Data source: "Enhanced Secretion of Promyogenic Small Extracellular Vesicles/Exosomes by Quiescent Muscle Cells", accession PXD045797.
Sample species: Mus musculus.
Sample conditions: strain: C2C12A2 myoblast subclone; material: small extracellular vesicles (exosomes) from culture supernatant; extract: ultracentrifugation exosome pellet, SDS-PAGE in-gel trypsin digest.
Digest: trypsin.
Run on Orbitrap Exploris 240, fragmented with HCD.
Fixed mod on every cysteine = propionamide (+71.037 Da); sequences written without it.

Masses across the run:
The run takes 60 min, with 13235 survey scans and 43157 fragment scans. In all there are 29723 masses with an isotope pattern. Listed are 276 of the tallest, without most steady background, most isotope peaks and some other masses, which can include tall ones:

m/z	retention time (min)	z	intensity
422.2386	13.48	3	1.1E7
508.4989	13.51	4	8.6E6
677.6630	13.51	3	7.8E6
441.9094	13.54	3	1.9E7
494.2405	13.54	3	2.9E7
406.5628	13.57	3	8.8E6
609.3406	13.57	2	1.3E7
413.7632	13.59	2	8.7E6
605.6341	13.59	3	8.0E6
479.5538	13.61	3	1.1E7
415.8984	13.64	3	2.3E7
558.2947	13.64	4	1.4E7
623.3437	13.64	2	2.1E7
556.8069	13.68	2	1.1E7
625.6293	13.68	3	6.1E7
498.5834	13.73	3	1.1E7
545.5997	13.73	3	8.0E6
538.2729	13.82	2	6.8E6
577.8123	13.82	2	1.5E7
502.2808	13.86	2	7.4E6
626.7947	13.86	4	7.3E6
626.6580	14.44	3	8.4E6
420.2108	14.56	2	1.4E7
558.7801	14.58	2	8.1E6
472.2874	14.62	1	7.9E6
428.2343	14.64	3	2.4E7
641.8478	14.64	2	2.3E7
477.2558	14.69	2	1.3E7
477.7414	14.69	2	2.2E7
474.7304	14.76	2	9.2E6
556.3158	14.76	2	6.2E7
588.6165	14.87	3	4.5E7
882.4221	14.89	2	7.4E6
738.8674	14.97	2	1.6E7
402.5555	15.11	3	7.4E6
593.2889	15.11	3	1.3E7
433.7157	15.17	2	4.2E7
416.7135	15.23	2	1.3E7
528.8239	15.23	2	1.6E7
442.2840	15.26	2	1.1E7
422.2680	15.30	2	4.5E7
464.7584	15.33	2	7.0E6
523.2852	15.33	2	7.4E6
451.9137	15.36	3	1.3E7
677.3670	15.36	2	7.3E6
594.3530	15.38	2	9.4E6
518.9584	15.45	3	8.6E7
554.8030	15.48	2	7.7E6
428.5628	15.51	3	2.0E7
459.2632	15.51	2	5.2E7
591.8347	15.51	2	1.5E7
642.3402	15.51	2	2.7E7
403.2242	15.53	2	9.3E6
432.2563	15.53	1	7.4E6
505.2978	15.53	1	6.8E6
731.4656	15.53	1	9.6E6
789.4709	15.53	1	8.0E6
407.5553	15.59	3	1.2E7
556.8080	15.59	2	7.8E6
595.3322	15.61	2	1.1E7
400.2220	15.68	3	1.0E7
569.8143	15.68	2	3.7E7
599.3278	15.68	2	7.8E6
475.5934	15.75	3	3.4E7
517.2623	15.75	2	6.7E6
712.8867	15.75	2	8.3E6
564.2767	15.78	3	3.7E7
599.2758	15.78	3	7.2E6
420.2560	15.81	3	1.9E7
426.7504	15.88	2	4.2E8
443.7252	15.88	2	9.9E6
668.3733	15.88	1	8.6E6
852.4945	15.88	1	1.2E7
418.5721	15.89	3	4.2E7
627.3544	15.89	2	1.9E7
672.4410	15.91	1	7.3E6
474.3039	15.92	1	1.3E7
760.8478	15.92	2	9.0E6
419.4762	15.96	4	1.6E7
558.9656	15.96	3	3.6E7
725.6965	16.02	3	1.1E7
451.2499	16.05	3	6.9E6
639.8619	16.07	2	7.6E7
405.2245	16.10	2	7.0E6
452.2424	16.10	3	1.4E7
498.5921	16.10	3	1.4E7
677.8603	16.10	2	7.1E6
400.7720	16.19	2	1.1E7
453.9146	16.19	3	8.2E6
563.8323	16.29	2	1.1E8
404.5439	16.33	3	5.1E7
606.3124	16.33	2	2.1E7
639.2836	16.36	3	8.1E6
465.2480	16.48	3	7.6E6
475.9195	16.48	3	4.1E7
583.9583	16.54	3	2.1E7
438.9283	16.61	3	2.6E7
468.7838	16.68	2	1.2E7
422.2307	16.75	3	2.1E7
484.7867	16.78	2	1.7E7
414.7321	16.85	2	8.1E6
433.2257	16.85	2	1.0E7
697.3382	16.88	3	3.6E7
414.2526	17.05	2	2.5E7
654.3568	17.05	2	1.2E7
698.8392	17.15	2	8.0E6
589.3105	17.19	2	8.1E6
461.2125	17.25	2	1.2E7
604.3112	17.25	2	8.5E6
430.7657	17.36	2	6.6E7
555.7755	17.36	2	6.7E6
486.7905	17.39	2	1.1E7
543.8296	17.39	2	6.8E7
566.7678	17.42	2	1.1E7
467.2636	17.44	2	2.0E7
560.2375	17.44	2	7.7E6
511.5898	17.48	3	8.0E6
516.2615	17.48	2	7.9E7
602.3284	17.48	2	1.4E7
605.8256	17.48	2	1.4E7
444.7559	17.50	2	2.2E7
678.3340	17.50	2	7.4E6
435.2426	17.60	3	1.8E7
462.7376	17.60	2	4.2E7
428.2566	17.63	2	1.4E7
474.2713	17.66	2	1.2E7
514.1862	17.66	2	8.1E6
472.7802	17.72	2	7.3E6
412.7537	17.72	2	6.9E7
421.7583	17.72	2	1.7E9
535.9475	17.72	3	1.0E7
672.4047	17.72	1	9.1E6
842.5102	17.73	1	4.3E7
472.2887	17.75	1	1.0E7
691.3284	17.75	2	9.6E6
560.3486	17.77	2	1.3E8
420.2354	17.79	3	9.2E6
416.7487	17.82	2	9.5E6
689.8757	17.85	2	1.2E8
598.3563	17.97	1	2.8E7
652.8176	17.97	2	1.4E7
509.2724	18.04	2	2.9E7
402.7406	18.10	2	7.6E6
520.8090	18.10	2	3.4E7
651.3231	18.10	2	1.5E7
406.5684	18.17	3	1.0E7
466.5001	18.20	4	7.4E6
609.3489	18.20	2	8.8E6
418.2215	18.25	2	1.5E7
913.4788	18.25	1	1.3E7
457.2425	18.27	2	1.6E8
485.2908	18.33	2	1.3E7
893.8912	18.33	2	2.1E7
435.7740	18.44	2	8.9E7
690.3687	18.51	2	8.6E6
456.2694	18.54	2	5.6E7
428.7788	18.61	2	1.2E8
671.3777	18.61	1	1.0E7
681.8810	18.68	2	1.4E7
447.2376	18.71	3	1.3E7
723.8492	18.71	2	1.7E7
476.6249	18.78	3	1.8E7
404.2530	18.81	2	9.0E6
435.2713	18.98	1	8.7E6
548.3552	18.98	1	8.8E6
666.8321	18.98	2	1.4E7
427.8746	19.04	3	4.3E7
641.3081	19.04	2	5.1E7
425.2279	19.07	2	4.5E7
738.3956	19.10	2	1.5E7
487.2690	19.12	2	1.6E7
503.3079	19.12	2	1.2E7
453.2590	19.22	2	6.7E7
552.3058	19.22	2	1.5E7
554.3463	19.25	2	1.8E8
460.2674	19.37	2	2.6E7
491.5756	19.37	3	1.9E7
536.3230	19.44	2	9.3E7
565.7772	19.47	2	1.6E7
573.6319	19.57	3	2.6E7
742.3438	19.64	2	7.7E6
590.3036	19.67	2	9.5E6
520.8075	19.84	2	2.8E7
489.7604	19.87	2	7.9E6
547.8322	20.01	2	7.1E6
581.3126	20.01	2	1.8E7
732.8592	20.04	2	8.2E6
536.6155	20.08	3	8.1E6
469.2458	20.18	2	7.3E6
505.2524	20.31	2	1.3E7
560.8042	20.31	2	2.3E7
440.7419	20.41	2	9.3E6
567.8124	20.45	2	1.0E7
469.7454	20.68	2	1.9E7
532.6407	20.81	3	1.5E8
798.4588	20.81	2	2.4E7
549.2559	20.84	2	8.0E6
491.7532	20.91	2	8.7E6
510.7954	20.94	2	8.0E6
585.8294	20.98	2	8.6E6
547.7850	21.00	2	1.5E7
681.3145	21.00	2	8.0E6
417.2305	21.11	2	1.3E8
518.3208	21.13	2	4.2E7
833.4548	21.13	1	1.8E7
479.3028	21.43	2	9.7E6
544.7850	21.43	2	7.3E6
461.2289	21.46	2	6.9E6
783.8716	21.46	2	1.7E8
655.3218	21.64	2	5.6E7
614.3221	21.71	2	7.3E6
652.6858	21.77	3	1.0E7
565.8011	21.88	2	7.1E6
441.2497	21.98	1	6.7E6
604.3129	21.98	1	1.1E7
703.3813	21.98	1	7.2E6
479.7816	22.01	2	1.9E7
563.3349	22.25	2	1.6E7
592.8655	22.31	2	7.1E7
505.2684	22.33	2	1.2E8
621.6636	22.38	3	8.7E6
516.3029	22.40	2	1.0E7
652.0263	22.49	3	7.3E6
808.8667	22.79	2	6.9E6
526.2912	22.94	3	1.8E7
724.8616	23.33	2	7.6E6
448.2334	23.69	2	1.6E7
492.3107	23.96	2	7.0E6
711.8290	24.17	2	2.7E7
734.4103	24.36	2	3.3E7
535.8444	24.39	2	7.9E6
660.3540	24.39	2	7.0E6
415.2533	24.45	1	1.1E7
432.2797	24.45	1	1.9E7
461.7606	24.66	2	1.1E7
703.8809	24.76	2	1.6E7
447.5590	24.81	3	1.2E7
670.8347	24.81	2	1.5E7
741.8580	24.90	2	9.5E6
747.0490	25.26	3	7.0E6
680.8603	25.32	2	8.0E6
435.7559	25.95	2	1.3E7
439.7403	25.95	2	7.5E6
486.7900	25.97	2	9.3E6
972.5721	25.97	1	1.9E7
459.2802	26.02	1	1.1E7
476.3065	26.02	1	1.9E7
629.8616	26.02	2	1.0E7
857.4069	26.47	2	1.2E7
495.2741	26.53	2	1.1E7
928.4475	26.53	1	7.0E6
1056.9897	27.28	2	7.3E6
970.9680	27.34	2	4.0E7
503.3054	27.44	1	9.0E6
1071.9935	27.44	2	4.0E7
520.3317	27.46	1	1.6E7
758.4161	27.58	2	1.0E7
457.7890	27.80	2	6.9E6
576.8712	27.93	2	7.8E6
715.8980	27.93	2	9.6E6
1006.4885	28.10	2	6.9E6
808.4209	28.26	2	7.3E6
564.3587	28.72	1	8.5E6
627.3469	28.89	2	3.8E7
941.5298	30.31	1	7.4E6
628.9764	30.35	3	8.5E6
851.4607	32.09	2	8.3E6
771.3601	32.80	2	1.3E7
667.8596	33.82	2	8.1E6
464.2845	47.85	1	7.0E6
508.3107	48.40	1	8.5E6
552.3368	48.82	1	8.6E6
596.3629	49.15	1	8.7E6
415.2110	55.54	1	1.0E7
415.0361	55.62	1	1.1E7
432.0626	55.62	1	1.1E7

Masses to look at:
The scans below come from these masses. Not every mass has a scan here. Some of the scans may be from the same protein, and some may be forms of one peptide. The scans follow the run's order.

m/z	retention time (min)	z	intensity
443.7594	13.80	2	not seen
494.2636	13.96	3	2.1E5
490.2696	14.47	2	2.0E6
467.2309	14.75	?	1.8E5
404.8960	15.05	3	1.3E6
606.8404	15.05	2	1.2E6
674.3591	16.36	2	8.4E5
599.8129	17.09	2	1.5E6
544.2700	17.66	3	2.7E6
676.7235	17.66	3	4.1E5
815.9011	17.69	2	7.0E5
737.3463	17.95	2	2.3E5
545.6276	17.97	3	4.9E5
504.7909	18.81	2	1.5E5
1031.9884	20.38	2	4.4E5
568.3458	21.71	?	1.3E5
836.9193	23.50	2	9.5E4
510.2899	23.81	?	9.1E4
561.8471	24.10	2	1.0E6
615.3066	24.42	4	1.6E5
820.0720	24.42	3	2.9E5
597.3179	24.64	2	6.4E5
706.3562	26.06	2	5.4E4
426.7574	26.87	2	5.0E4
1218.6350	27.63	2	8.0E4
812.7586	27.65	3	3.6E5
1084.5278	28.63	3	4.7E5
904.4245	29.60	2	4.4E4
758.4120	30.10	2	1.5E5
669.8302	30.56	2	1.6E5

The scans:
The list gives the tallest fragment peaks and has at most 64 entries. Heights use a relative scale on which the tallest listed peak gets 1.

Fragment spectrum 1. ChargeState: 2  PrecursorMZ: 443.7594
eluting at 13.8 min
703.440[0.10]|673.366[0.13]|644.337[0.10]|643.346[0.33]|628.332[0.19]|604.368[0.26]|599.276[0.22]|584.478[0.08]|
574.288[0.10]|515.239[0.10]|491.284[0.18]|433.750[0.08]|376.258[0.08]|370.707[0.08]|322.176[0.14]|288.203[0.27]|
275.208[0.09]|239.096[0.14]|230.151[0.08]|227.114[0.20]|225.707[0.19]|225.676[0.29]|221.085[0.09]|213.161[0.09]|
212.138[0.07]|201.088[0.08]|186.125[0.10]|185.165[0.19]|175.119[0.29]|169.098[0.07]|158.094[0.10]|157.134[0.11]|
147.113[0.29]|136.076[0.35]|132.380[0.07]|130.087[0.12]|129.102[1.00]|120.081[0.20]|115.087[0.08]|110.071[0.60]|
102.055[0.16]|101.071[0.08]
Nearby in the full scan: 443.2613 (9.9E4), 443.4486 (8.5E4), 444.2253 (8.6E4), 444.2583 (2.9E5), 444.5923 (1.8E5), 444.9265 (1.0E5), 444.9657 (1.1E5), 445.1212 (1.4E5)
Rank 1: no confident match

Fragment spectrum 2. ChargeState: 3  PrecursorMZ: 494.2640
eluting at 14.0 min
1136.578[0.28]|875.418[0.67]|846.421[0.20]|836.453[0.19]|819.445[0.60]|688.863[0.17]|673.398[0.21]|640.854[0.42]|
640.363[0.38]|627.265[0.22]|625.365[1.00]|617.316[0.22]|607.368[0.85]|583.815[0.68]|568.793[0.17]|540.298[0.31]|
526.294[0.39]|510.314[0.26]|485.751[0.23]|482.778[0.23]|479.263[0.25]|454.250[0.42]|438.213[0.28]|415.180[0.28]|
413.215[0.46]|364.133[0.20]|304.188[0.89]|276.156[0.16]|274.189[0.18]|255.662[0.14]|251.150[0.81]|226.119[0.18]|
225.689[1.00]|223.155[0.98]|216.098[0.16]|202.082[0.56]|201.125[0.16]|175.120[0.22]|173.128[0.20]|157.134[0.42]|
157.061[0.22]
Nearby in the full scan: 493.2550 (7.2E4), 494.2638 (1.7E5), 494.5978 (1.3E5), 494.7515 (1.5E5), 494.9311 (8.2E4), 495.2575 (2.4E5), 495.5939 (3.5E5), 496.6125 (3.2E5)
Rank 1: SNLSDKYQELRK
Confidence in the match: very high
Protein: Vacuolar protein sorting-associated protein 37C (Vps37c, Q8R105)
Annotation:
| m/z | ion |
|---|---|
| 202.08 | b2 |
| 482.78 | y7²⁺ |
| 540.30 | y8²⁺ |
| 583.82 | y9²⁺ |
| 640.36 | y10²⁺ |
| 673.40 | y5 |
| 688.86 | y11-NH3²⁺ |
| 819.45 | y6-NH3 |
| 836.45 | y6 |

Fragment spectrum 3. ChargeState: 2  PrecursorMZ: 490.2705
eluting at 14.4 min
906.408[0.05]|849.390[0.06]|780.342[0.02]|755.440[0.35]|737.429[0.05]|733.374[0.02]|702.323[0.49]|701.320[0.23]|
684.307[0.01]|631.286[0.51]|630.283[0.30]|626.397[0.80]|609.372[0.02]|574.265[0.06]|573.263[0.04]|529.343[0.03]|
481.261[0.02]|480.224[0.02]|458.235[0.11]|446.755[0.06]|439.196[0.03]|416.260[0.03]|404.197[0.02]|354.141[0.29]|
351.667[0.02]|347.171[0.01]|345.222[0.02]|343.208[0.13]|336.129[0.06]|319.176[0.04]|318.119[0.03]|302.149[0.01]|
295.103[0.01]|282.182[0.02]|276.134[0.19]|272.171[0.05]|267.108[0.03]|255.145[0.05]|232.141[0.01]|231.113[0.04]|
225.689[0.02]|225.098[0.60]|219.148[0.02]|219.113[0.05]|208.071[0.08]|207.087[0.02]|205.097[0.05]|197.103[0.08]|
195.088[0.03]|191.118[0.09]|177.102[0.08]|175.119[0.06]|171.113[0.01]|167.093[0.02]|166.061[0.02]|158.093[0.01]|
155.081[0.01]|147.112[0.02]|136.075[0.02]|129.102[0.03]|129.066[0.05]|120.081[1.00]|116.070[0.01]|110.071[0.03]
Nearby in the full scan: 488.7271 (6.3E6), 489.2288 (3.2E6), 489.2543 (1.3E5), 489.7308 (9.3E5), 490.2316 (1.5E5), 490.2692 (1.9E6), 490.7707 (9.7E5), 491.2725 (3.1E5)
Rank 1: SHEPLALGR
Confidence in the match: very high
Protein: Basement membrane-specific heparan sulfate proteoglycan core protein (Hspg2, Q05793)
Annotation:
| m/z | ion |
|---|---|
| 110.07 | imm H |
| 158.09 | y1-NH3 |
| 175.12 | y1 |
| 197.10 | a2 |
| 207.09 | b2-H2O |
| 225.10 | b2 |
| 232.14 | y2 |
| 282.18 | internal-PLA |
| 336.13 | b3-H2O |
| 345.22 | y3 |
| 354.14 | b3 |
| 416.26 | y4 |
| 446.76 | y8²⁺ |
| 481.26 | parent-H2O²⁺ |
| 529.34 | y5 |
| 609.37 | y6-NH3 |
| 626.40 | y6 |
| 737.43 | y7-H2O |
| 755.44 | y7 |

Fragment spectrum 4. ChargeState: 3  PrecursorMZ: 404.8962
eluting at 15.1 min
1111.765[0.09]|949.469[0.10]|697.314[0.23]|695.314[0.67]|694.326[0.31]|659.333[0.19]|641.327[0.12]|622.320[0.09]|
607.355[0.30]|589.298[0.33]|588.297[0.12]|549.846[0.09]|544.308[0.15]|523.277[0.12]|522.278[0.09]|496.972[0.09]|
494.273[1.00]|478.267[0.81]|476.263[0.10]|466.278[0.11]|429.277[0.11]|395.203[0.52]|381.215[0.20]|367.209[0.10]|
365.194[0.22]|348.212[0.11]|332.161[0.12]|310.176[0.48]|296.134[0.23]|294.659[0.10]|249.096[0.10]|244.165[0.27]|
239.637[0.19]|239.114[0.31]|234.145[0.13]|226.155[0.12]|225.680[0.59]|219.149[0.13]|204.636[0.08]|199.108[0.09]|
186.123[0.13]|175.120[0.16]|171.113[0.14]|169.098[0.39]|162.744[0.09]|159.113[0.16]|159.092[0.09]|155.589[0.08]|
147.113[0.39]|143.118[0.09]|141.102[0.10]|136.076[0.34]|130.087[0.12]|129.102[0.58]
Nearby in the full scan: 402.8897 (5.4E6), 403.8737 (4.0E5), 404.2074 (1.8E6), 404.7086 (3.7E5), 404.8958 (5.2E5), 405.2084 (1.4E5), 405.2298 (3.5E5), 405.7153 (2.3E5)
Rank 1: THGVVIQPAYK
Confidence in the match: very high
Protein: OX-2 membrane glycoprotein (Cd200, O54901)
Annotation:
| m/z | ion |
|---|---|
| 129.10 | y1-H2O |
| 130.09 | y1-NH3 |
| 136.08 | imm Y |
| 141.10 | internal-PA-CO |
| 147.11 | y1 |
| 155.59 | y2²⁺ |
| 169.10 | internal-PA |
| 239.11 | b2 |
| 239.64 | y4²⁺ |
| 296.13 | b3 |
| 310.18 | y2 |
| 332.16 | internal-PAY |
| 367.21 | a4 |
| 381.22 | y3 |
| 395.20 | b4 |
| 466.28 | a5 |
| 476.26 | b5-H2O |
| 478.27 | y4 |
| 494.27 | b5 |
| 589.30 | y5-NH3 |
| 607.36 | b6 |

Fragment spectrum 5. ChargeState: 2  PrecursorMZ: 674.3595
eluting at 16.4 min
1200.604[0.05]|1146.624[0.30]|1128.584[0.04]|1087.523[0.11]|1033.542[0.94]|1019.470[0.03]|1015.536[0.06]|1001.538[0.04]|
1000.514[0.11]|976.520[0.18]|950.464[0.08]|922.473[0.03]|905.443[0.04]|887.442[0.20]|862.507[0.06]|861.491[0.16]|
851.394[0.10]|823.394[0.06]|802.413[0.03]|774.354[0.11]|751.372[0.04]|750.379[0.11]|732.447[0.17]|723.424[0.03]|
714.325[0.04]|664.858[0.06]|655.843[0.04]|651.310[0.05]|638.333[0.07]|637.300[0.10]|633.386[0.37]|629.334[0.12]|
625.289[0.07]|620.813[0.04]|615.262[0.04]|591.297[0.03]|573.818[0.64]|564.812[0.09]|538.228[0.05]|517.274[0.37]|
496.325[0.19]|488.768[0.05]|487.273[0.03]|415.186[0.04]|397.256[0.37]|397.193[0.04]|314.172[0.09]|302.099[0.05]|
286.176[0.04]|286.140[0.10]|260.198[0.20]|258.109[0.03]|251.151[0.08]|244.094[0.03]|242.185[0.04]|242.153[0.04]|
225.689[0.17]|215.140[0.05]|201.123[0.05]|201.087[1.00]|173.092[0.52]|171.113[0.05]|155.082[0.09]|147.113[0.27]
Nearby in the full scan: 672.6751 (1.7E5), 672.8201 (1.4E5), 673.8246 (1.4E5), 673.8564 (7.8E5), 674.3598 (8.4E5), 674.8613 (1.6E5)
Rank 1: no confident match

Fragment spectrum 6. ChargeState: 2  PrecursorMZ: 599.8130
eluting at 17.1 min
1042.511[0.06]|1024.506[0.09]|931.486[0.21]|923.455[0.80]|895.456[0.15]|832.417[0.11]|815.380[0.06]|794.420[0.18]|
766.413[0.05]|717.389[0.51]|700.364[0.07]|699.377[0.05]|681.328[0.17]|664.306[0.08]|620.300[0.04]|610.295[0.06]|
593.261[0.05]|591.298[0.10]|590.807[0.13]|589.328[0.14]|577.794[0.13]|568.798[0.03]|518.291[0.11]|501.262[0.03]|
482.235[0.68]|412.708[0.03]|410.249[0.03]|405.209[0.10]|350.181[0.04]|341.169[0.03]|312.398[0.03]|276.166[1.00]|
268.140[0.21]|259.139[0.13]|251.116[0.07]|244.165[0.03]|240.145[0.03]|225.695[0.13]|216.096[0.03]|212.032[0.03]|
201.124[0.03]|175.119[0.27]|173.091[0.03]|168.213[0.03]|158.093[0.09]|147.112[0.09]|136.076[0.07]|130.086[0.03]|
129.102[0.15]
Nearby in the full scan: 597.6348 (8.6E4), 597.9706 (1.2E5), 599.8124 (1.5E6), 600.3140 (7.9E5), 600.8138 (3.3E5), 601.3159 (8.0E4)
Rank 1: [-17.0265]-QRVDQALETR
Confidence in the match: very high
Protein: Integrin alpha-7 (Itga7, Q61738)
Annotation:
| m/z | ion |
|---|---|
| 158.09 | y1-NH3 |
| 175.12 | y1 |
| 240.15 | a2 |
| 251.12 | b2-NH3 |
| 259.14 | y2-NH3 |
| 268.14 | b2 |
| 276.17 | y2 |
| 341.17 | b6²⁺ |
| 350.18 | b3-NH3 |
| 405.21 | y3 |
| 482.24 | b4 |
| 501.26 | y4-NH3 |
| 518.29 | y4 |
| 589.33 | y5 |
| 590.81 | parent-H2O²⁺ |
| 591.30 | parent-NH3²⁺ |
| 593.26 | b5-NH3 |
| 610.30 | b5 |
| 664.31 | b6-NH3 |
| 681.33 | b6 |
| 699.38 | y6-H2O |
| 700.36 | y6-NH3 |
| 717.39 | y6 |
| 794.42 | b7 |
| 815.38 | y7-NH3 |
| 832.42 | y7 |
| 895.46 | a8 |
| 923.46 | b8 |
| 931.49 | y8 |
| 1024.51 | b9 |

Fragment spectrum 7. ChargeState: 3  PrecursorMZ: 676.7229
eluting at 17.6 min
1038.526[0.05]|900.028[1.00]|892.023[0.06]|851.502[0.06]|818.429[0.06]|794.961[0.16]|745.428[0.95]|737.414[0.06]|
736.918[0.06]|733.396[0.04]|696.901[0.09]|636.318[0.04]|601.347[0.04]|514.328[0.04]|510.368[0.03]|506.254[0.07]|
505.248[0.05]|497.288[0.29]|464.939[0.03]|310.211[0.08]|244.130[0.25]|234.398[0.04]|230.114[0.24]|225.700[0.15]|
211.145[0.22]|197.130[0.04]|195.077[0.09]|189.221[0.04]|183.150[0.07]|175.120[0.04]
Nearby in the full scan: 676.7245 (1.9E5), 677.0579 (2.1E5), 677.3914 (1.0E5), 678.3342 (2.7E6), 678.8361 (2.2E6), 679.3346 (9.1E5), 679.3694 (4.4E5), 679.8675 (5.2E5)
Rank 1: TQPLVPPAAMKPQRPLQR
Confidence in the match: high
Protein: Olfactomedin-like protein 2B (Olfml2b, Q3V1G4)
Annotation:
| m/z | ion |
|---|---|
| 175.12 | y1 |
| 183.15 | internal-PL-CO |
| 197.13 | internal-VP |
| 211.15 | internal-PL |
| 230.11 | b2 |
| 310.21 | internal-PLV |
| 696.90 | y12²⁺ |
| 736.92 | y13-NH3²⁺ |
| 737.41 | y13-NH3²⁺ isotope |
| 745.43 | y13²⁺ |
| 794.96 | y14²⁺ |
| 851.50 | y15²⁺ |
| 900.03 | y16²⁺ |

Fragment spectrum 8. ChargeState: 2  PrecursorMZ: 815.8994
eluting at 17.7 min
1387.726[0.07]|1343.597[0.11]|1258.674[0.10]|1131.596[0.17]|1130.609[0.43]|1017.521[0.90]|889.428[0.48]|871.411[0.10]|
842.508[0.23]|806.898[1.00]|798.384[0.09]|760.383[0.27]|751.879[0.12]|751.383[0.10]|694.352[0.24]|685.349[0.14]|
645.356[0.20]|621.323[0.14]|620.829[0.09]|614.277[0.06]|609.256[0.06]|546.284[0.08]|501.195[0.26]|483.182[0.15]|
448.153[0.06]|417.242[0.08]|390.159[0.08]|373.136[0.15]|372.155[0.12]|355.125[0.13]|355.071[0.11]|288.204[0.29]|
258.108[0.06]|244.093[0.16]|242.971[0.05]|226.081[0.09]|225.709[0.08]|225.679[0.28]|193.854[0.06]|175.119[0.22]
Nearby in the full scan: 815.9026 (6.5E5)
Rank 1: ENEQIKEDVEEIR
Confidence in the match: very high
Protein: Olfactomedin-like protein 2B (Olfml2b, Q3V1G4)
Annotation:
| m/z | ion |
|---|---|
| 175.12 | y1 |
| 226.08 | b2-H2O |
| 244.09 | b2 |
| 258.11 | internal-EQ |
| 288.20 | y2 |
| 355.13 | b3-H2O |
| 372.16 | internal-NEQ |
| 373.14 | b3 |
| 417.24 | y3 |
| 483.18 | b4-H2O |
| 501.20 | b4 |
| 546.28 | y4 |
| 614.28 | b5 |
| 620.83 | y10-H2O²⁺ |
| 621.32 | y10-NH3²⁺ |
| 645.36 | y5 |
| 685.35 | y11-H2O²⁺ |
| 694.35 | y11²⁺ |
| 751.38 | y12²⁺ |
| 751.88 | y12²⁺ isotope |
| 760.38 | y6 |
| 806.90 | parent-H2O²⁺ |
| 871.41 | b7 |
| 889.43 | y7 |
| 1017.52 | y8 |
| 1130.61 | y9 |
| 1258.67 | y10 |
| 1343.60 | b11 |
| 1387.73 | y11 |

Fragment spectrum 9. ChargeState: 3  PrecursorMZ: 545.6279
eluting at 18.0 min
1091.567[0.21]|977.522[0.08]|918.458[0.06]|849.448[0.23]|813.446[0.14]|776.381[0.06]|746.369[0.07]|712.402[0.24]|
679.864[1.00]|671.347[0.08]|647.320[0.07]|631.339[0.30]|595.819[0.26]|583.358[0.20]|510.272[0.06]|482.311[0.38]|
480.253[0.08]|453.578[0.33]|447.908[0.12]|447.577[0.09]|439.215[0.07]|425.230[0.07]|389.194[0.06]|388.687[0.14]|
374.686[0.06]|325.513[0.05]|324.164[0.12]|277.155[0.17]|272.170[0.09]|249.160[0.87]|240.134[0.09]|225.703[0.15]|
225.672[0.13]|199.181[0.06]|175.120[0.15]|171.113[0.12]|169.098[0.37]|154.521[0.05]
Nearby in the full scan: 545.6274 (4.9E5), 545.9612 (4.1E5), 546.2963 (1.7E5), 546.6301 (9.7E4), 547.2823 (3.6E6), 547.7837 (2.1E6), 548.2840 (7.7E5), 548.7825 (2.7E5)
Rank 1: LYPAVNQHETPLPR
Confidence in the match: very high
Protein: Ran-binding protein 10 (Ranbp10, Q6VN19)
Annotation:
| m/z | ion |
|---|---|
| 169.10 | internal-PA |
| 171.11 | internal-AV |
| 175.12 | y1 |
| 249.16 | a2 |
| 272.17 | y2 |
| 277.16 | b2 |
| 425.23 | y7²⁺ |
| 453.58 | y12³⁺ |
| 480.25 | y8-H2O²⁺ |
| 482.31 | y4 |
| 510.27 | internal-PAVNQ |
| 583.36 | y5 |
| 595.82 | y10²⁺ |
| 631.34 | y11²⁺ |
| 671.35 | y12-NH3²⁺ |
| 679.86 | y12²⁺ |
| 712.40 | y6 |
| 849.45 | y7 |
| 977.52 | y8 |
| 1091.57 | y9 |

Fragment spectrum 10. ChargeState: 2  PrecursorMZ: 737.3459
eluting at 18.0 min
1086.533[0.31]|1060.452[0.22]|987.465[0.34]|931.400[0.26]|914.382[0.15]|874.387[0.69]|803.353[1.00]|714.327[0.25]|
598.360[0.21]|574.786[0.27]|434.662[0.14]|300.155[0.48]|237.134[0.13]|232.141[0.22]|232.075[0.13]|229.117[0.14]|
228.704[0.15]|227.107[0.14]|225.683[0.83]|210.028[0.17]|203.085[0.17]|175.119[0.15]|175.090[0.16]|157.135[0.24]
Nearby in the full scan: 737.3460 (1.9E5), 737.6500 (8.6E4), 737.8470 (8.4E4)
Rank 1: AIDLEQPNCADGR at M+1
Confidence in the match: very high
Protein: Integrin alpha-7 (Itga7, Q61738)
Annotation:
| m/z | ion |
|---|---|
| 157.14 | a2 |
| 175.12 | y1 |
| 232.14 | y2 |
| 300.16 | b3 |
| 803.35 | y7 |
| 914.38 | y8-NH3 |
| 931.40 | y8 |
| 1060.45 | y9 |

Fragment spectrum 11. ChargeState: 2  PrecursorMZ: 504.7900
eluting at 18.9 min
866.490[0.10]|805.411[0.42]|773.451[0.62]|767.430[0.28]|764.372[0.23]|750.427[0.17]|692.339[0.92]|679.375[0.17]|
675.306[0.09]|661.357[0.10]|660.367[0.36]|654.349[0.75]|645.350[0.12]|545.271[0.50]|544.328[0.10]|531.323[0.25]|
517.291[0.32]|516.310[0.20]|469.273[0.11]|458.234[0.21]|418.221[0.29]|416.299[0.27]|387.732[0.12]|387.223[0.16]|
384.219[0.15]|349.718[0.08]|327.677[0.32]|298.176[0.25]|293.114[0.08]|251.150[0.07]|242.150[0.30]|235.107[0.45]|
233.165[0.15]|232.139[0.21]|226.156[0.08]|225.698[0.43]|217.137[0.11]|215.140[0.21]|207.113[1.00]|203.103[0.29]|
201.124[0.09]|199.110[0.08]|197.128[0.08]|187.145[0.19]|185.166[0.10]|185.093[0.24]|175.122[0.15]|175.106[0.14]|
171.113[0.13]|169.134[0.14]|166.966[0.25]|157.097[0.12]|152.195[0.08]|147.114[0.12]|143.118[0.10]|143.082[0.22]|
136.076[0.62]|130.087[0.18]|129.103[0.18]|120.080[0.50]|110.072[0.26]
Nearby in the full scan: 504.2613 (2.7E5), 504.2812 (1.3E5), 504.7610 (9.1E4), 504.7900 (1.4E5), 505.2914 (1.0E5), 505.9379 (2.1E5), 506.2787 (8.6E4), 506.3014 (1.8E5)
Rank 1: AAVLHVWGR
Confidence in the match: very high
Protein: Integrin alpha-7 (Itga7, Q61738)
Annotation:
| m/z | ion |
|---|---|
| 110.07 | imm H |
| 143.08 | b2 |
| 175.12 | y1 |
| 232.14 | y2 |
| 242.15 | b3 |
| 327.68 | y5²⁺ |
| 384.22 | y6²⁺ |
| 418.22 | y3 |
| 469.27 | y8²⁺ |
| 517.29 | y4 |
| 654.35 | y5 |
| 767.43 | y6 |
| 866.49 | y7 |

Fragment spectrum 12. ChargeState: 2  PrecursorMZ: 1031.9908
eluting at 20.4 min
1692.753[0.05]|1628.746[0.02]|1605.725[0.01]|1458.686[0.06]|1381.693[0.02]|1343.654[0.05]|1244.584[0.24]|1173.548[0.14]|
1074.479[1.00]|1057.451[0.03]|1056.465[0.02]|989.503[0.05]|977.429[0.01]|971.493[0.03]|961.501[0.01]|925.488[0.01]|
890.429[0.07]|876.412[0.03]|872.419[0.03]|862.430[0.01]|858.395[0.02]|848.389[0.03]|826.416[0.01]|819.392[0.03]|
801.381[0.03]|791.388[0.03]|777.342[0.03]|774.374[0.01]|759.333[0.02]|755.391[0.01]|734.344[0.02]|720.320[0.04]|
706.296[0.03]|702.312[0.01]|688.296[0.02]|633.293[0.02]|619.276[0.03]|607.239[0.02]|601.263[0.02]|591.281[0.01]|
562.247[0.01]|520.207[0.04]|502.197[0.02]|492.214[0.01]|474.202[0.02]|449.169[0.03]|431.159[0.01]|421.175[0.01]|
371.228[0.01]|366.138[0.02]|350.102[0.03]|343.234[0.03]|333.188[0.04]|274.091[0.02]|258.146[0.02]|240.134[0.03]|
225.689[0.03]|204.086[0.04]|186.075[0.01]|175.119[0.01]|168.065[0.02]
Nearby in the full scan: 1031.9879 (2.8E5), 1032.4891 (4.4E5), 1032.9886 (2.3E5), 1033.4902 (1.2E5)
Rank 1: LSGISM[+15.9949]DVAVPENTGQDSAR
Confidence in the match: very high
Protein: Basement membrane-specific heparan sulfate proteoglycan core protein (Hspg2, Q05793)
Annotation:
| m/z | ion |
|---|---|
| 175.12 | y1 |
| 240.13 | b3-H2O |
| 258.15 | b3 |
| 333.19 | y3 |
| 343.23 | a4 |
| 350.10 | internal-SM[+15.9949]D |
| 371.23 | b4 |
| 449.17 | internal-SM[+15.9949]DV |
| 633.29 | y6 |
| 702.31 | b7-H2O |
| 720.32 | b7 |
| 734.34 | y7 |
| 755.39 | b8-CH4SO |
| 801.38 | b8-H2O |
| 819.39 | b8 |
| 848.39 | y8 |
| 862.43 | a9 |
| 872.42 | b9-H2O |
| 890.43 | b9 |
| 961.50 | a10 |
| 971.49 | b10-H2O |
| 977.43 | y9 |
| 989.50 | b10 |
| 1056.47 | y10-H2O |
| 1057.45 | y10-NH3 |
| 1074.48 | y10 |
| 1173.55 | y11 |
| 1244.58 | y12 |
| 1343.65 | y13 |
| 1458.69 | y14 |
| 1605.73 | y15 |
| 1628.75 | y16-CH4SO |
| 1692.75 | y16 |

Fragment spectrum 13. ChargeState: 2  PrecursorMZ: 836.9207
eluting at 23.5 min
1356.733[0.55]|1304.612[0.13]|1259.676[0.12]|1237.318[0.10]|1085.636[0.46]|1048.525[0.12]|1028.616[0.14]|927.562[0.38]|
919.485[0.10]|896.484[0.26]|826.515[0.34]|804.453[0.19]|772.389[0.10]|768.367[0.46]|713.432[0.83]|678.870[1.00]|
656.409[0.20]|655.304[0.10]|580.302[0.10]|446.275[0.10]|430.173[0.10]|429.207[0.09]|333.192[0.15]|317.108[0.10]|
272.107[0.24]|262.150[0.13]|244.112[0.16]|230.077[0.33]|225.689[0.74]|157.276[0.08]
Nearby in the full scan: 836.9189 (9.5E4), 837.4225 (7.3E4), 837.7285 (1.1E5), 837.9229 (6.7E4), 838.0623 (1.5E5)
Rank 1: NDSPCGTTIGPILASR
Confidence in the match: very high
Protein: Aspartyl aminopeptidase (Dnpep, Q9Z2W0)
Annotation:
| m/z | ion |
|---|---|
| 230.08 | b2 |
| 244.11 | internal-PC-CO |
| 262.15 | y2 |
| 272.11 | internal-PC |
| 317.11 | b3 |
| 333.19 | y3 |
| 430.17 | internal-PCGT |
| 446.28 | y4 |
| 656.41 | y6 |
| 678.87 | y13²⁺ |
| 713.43 | y7 |
| 826.52 | y8 |
| 927.56 | y9 |
| 1028.62 | y10 |
| 1085.64 | y11 |
| 1259.68 | y12 |
| 1356.73 | y13 |

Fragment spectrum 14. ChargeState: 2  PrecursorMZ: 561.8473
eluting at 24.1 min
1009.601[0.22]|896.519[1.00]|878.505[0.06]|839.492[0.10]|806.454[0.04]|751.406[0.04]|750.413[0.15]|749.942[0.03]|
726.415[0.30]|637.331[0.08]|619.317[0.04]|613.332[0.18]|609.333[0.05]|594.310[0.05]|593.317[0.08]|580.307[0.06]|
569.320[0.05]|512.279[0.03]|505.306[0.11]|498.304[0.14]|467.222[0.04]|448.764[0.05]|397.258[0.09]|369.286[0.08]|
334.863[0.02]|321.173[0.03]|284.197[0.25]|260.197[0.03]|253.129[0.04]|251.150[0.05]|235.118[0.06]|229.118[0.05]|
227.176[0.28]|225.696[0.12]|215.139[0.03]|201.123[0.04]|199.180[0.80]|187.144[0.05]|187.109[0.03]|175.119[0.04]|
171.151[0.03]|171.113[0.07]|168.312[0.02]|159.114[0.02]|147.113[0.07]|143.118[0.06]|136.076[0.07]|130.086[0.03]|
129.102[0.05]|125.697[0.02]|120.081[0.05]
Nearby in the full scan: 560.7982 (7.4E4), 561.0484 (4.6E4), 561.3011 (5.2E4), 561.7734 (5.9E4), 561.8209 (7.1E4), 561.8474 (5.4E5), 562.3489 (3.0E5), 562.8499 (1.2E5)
Rank 1: ILGLLDTHLK
Confidence in the match: very high
Protein: Elongation factor 1-gamma (Eef1g, Q9D8N0)
Annotation:
| m/z | ion |
|---|---|
| 129.10 | y1-H2O |
| 130.09 | y1-NH3 |
| 143.12 | internal-LG-CO |
| 147.11 | y1 |
| 171.11 | internal-LG |
| 199.18 | a2 |
| 201.12 | internal-LD-CO |
| 227.18 | b2 |
| 229.12 | internal-LD |
| 251.15 | internal-HL |
| 260.20 | y2 |
| 284.20 | b3 |
| 397.26 | y3 |
| 448.76 | y8²⁺ |
| 467.22 | internal-LDTH |
| 498.30 | y4 |
| 505.31 | y9²⁺ |
| 613.33 | y5 |
| 726.42 | y6 |
| 839.49 | y7 |
| 878.51 | y8-H2O |
| 896.52 | y8 |
| 1009.60 | y9 |

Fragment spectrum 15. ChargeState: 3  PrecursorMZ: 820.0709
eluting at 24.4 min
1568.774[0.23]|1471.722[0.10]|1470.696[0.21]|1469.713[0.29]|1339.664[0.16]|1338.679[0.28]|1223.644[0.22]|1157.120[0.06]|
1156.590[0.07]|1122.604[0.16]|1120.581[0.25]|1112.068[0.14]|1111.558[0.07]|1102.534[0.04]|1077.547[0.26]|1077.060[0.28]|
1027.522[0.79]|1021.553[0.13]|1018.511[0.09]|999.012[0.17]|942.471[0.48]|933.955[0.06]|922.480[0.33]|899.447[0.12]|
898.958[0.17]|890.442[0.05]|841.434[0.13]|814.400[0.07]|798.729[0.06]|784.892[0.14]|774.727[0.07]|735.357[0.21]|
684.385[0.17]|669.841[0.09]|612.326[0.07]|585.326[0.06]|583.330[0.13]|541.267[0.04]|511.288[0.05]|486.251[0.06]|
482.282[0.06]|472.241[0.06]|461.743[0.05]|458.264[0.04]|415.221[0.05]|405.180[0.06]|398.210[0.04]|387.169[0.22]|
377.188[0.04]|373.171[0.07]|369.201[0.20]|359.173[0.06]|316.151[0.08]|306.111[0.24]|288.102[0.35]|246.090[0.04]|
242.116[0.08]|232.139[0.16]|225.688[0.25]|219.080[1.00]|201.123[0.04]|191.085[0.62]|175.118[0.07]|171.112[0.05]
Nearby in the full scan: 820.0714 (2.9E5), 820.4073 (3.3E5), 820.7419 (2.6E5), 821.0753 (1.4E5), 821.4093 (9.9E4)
Rank 1: M[+15.9949]ASVGLSDIVMDTTVTHTTIHGR
Confidence in the match: very high
Protein: Basement membrane-specific heparan sulfate proteoglycan core protein (Hspg2, Q05793)
Annotation:
| m/z | ion |
|---|---|
| 171.11 | internal-GL |
| 175.12 | y1 |
| 191.09 | a2 |
| 201.12 | internal-LS |
| 219.08 | b2 |
| 232.14 | y2 |
| 288.10 | b3-H2O |
| 306.11 | b3 |
| 316.15 | internal-LSD |
| 369.20 | y3 |
| 373.17 | internal-GLSD |
| 387.17 | b4-H2O |
| 405.18 | b4 |
| 415.22 | internal-SDIV |
| 461.74 | y8²⁺ |
| 482.28 | y4 |
| 511.29 | y9²⁺ |
| 583.33 | y5 |
| 612.33 | y11²⁺ |
| 669.84 | y12²⁺ |
| 684.39 | y6 |
| 735.36 | y13²⁺ |
| 784.89 | y14²⁺ |
| 814.40 | parent-NH3³⁺ |
| 841.43 | y15²⁺ |
| 890.44 | b9 |
| 898.96 | y16²⁺ |
| 922.48 | y8 |
| 933.96 | y17-NH3²⁺ |
| 942.47 | y17²⁺ |
| 999.01 | y18²⁺ |
| 1018.51 | y19-H2O²⁺ |
| 1021.55 | y9 |
| 1027.52 | y19²⁺ |
| 1077.06 | y20²⁺ |
| 1102.53 | b11-H2O |
| 1111.56 | y21-H2O²⁺ |
| 1112.07 | y21-NH3²⁺ |
| 1120.58 | y21²⁺ |
| 1122.60 | y10 |
| 1223.64 | y11 |
| 1338.68 | y12 |
| 1469.71 | y13 |
| 1568.77 | y14 |

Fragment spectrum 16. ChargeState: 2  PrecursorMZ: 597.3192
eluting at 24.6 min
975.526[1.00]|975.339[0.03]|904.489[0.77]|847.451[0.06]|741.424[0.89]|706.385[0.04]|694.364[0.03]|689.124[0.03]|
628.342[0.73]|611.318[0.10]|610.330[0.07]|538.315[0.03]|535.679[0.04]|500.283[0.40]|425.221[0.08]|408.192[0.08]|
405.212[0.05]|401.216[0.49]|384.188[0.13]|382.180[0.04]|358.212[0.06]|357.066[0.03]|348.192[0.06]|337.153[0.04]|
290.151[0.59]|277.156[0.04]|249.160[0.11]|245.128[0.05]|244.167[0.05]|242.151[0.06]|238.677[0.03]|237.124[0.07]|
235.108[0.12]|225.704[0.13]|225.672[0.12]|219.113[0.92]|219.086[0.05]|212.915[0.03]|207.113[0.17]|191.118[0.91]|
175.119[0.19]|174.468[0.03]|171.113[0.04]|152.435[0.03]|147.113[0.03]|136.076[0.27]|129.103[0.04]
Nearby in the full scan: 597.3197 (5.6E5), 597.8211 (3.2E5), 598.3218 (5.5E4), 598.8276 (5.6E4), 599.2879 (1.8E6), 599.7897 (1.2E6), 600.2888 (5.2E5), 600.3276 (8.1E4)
Rank 1: AFAYLQVPER
Confidence in the match: very high
Protein: Basement membrane-specific heparan sulfate proteoglycan core protein (Hspg2, Q05793)
Annotation:
| m/z | ion |
|---|---|
| 136.08 | imm Y |
| 175.12 | y1 |
| 191.12 | a2 |
| 207.11 | internal-AY-CO |
| 219.11 | b2 |
| 235.11 | internal-AY |
| 242.15 | internal-LQ |
| 249.16 | internal-YL-CO |
| 277.16 | internal-YL |
| 290.15 | b3 |
| 348.19 | internal-AYL |
| 384.19 | y3-NH3 |
| 401.22 | y3 |
| 405.21 | internal-YLQ |
| 500.28 | y4 |
| 610.33 | y5-H2O |
| 611.32 | y5-NH3 |
| 628.34 | y5 |
| 741.42 | y6 |
| 904.49 | y7 |
| 975.53 | y8 |

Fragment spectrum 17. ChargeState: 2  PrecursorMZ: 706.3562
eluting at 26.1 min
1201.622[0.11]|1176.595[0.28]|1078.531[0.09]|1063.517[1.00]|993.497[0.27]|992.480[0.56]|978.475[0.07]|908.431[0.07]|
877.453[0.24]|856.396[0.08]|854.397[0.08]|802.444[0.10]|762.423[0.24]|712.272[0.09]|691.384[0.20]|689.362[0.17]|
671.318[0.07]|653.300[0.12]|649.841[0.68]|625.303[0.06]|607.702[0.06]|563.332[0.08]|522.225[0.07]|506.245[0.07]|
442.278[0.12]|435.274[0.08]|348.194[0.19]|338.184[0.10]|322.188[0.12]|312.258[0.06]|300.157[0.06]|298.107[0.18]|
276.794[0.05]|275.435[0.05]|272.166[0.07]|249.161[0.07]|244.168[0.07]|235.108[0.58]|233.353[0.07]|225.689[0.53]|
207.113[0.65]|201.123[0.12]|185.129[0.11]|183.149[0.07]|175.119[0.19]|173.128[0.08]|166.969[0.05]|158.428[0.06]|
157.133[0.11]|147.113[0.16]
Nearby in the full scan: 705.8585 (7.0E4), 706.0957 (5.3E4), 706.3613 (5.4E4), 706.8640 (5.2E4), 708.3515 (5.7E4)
Rank 1: AYLEGTCVQSLR at M+1
Confidence in the match: moderate
Protein: a variant or close relative of H-2 class I histocompatibility antigen, D-K alpha chain (H2-D1, P14426), if the peptide is right
Annotation:
| m/z | ion |
|---|---|
| 175.12 | y1 |
| 207.11 | a2 |
| 235.11 | b2 |
| 300.16 | internal-LEG |
| 348.19 | b3 |
| 877.45 | y7 |
| 908.43 | b8 |
| 1063.52 | y9 |
| 1176.60 | y10 |

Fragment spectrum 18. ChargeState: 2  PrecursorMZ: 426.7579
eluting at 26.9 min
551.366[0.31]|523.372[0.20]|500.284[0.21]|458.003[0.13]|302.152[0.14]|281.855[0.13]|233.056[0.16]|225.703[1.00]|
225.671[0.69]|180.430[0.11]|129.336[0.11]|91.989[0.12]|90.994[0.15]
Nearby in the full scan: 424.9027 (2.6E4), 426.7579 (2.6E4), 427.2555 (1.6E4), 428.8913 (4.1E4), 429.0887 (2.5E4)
Rank 1: no confident match

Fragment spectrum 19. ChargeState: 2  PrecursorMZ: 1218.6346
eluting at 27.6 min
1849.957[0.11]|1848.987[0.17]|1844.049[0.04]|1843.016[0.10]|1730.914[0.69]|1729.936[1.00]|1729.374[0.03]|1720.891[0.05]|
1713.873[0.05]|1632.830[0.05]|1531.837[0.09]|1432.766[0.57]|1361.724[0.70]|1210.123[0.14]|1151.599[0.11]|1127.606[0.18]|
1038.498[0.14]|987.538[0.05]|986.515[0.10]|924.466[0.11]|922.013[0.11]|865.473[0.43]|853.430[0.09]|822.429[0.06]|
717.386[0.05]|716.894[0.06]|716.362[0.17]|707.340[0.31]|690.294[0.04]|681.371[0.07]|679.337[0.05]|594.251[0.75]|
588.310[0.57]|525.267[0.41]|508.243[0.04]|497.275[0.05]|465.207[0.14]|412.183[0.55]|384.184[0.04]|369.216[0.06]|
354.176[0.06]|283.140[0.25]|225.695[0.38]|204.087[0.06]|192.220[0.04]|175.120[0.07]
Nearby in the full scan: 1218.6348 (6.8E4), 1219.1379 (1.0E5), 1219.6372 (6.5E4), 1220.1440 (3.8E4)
Rank 1: [-17.0265]-QAPGQELPTVAPILNAHQPSTQR
Confidence in the match: very high
Protein: Integrin alpha-7 (Itga7, Q61738)
Annotation:
| m/z | ion |
|---|---|
| 175.12 | y1 |
| 283.14 | internal-PGQ |
| 354.18 | internal-APGQ |
| 369.22 | internal-PTVA |
| 412.18 | internal-PGQE |
| 465.21 | b5 |
| 525.27 | internal-PGQEL |
| 588.31 | y5 |
| 594.25 | b6 |
| 679.34 | a7 |
| 681.37 | y12²⁺ |
| 707.34 | b7 |
| 716.36 | y6 |
| 716.89 | y13²⁺ |
| 853.43 | y7 |
| 865.47 | y16²⁺ |
| 922.01 | y17²⁺ |
| 924.47 | y8 |
| 986.52 | y18²⁺ |
| 1038.50 | y9 |
| 1127.61 | y21²⁺ |
| 1151.60 | y10 |
| 1210.12 | parent-NH3²⁺ |
| 1361.72 | y12 |
| 1432.77 | y13 |
| 1531.84 | y14 |
| 1720.89 | b17 |
| 1729.94 | y16 |
| 1843.02 | y17 |
| 1848.99 | b18 |

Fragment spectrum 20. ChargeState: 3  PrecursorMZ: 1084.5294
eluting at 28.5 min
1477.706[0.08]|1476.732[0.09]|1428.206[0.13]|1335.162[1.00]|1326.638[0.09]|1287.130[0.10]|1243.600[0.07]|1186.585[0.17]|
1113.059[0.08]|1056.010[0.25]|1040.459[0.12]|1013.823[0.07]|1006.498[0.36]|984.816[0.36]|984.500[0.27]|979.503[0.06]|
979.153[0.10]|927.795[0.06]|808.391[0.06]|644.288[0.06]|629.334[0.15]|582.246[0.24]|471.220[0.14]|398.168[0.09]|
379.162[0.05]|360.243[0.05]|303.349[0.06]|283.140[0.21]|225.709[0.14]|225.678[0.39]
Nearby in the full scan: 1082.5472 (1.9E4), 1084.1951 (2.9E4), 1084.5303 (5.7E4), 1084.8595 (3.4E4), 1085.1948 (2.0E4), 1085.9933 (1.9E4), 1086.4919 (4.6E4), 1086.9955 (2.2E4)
Rank 1: DPSPGQPSNFIVPFQEQAWQRPDGQPATR at M+1
Confidence in the match: low
Protein: Basement membrane-specific heparan sulfate proteoglycan core protein (Hspg2, Q05793), if the peptide is right
Annotation:
| m/z | ion |
|---|---|
| 283.14 | internal-PGQ |
| 379.16 | b4-H2O |
| 398.17 | internal-PDGQ |
| 582.25 | b6 |
| 629.33 | y6 |
| 979.50 | y9-H2O |
| 1006.50 | y17²⁺ |
| 1056.01 | y18²⁺ |
| 1326.64 | y23-NH3²⁺ |
| 1335.16 | y23²⁺ |

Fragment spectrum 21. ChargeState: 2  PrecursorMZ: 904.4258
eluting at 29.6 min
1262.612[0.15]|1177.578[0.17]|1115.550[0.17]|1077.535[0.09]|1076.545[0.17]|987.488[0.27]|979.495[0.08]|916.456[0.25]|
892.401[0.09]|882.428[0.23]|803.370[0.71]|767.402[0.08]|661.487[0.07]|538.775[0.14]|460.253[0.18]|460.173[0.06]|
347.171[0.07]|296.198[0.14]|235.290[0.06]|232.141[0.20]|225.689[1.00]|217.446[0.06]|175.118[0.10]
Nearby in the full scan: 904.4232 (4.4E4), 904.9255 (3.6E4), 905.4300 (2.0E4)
Rank 1: ISDTEFQALPMDLDGR
Confidence in the match: very high
Protein: Integrin alpha-7 (Itga7, Q61738)
Annotation:
| m/z | ion |
|---|---|
| 175.12 | y1 |
| 232.14 | y2 |
| 347.17 | y3 |
| 460.25 | y4 |
| 803.37 | y7 |
| 892.40 | b8 |
| 916.46 | y8 |
| 987.49 | y9 |
| 1115.55 | y10 |
| 1262.61 | y11 |

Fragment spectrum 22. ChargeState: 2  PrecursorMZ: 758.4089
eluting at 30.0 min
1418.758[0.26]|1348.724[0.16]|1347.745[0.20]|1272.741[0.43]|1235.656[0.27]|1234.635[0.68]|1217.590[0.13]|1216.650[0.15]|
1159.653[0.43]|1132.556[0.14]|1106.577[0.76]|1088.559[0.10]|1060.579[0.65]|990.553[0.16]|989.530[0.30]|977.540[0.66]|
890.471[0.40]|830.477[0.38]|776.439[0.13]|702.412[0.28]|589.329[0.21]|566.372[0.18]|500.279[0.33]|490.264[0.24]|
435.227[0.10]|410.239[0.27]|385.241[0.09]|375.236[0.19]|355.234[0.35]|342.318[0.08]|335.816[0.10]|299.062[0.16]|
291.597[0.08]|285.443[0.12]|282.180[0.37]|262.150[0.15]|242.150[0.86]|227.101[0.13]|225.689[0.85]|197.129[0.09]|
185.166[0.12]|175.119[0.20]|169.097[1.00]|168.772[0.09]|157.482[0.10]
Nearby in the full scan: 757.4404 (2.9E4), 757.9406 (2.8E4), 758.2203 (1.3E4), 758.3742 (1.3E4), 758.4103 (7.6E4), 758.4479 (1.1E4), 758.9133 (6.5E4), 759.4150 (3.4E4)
Rank 1: PALQEFQLVDLSR
Confidence in the match: very high
Protein: Basement membrane-specific heparan sulfate proteoglycan core protein (Hspg2, Q05793)
Annotation:
| m/z | ion |
|---|---|
| 169.10 | b2 |
| 175.12 | y1 |
| 242.15 | internal-LQ |
| 262.15 | y2 |
| 282.18 | b3 |
| 375.24 | y3 |
| 410.24 | b4 |
| 490.26 | y4 |
| 589.33 | y5 |
| 702.41 | y6 |
| 830.48 | y7 |
| 977.54 | y8 |
| 1088.56 | y9-H2O |
| 1106.58 | y9 |
| 1234.64 | y10 |
| 1418.76 | y12 |

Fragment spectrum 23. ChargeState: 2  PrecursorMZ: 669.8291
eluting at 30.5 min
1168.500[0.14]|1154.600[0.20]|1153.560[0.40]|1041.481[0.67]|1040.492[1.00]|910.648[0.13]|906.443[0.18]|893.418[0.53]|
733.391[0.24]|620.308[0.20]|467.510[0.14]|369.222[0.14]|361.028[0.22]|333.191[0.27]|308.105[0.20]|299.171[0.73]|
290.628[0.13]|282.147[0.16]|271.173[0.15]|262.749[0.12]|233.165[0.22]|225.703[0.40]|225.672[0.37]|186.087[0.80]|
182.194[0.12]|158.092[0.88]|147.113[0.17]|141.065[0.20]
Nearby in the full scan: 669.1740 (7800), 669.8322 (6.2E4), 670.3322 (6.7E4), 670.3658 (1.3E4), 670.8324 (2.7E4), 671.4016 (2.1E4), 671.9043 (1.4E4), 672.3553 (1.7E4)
Rank 1: NALFCLDSAWK
Confidence in the match: very high
Protein: Alpha-2-macroglobulin (A2M, Q7SIH1, Bos taurus), a common contaminant
Annotation:
| m/z | ion |
|---|---|
| 147.11 | y1 |
| 158.09 | a2 |
| 186.09 | b2 |
| 271.17 | a3 |
| 282.15 | b3-NH3 |
| 299.17 | b3 |
| 333.19 | y2 |
| 893.42 | y7 |
| 1040.49 | y8 |
| 1153.56 | y9 |

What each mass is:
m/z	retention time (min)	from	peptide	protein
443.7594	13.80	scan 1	no label	-
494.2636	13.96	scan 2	SNLSDKYQELRK	Vps37c
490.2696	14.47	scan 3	SHEPLALGR	Hspg2
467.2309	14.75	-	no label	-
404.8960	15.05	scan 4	THGVVIQPAYK	Cd200
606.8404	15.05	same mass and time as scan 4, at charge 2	THGVVIQPAYK	Cd200
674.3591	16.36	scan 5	no label	-
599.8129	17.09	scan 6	[-17.0265]-QRVDQALETR	Itga7
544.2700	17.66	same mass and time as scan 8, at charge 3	ENEQIKEDVEEIR	Olfml2b
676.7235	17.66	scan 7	TQPLVPPAAMKPQRPLQR	Olfml2b
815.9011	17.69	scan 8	ENEQIKEDVEEIR	Olfml2b
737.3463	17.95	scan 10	AIDLEQPNCADGR at M+1	Itga7
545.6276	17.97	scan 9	LYPAVNQHETPLPR	Ranbp10
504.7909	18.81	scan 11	AAVLHVWGR	Itga7
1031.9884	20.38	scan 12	LSGISM[+15.9949]DVAVPENTGQDSAR	Hspg2
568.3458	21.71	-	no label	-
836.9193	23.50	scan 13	NDSPCGTTIGPILASR	Dnpep
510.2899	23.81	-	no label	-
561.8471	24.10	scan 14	ILGLLDTHLK	Eef1g
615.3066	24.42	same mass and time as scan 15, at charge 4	M[+15.9949]ASVGLSDIVMDTTVTHTTIHGR	Hspg2
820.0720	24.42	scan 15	M[+15.9949]ASVGLSDIVMDTTVTHTTIHGR	Hspg2
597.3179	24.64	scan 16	AFAYLQVPER	Hspg2
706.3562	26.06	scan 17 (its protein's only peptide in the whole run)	AYLEGTCVQSLR at M+1 (uncertain)	a variant or close relative of H2-D1, if the peptide is right (rests on one peptide)
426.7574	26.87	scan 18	no label	-
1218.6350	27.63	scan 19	[-17.0265]-QAPGQELPTVAPILNAHQPSTQR	Itga7
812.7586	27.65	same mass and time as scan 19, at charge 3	[-17.0265]-QAPGQELPTVAPILNAHQPSTQR	Itga7
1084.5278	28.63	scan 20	DPSPGQPSNFIVPFQEQAWQRPDGQPATR at M+1 (uncertain)	Hspg2, if the peptide is right
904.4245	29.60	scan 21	ISDTEFQALPMDLDGR	Itga7
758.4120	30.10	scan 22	PALQEFQLVDLSR	Hspg2
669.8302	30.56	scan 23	NALFCLDSAWK	A2M of Bos taurus, a contaminant

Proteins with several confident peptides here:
- Scans 3, 12, 15, 16 and 22: 5 peptides of Basement membrane-specific heparan sulfate proteoglycan core protein (Hspg2, Q05793). These scans cover residues 575-587, 702-724, 1102-1121, 2973-2982 and 3321-3329 of its 3707 residues. Scan 20 may belong here too.
- Scans 6, 10, 11, 19 and 21: 5 peptides of Integrin alpha-7 (Itga7, Q61738). These scans cover residues 148-157, 531-543, 649-671, 702-717 and 1012-1020 of its 1179 residues.
- Scans 7 and 8: 2 peptides of Olfactomedin-like protein 2B (Olfml2b, Q3V1G4). These scans cover residues 191-203 and 264-281 of its 746 residues.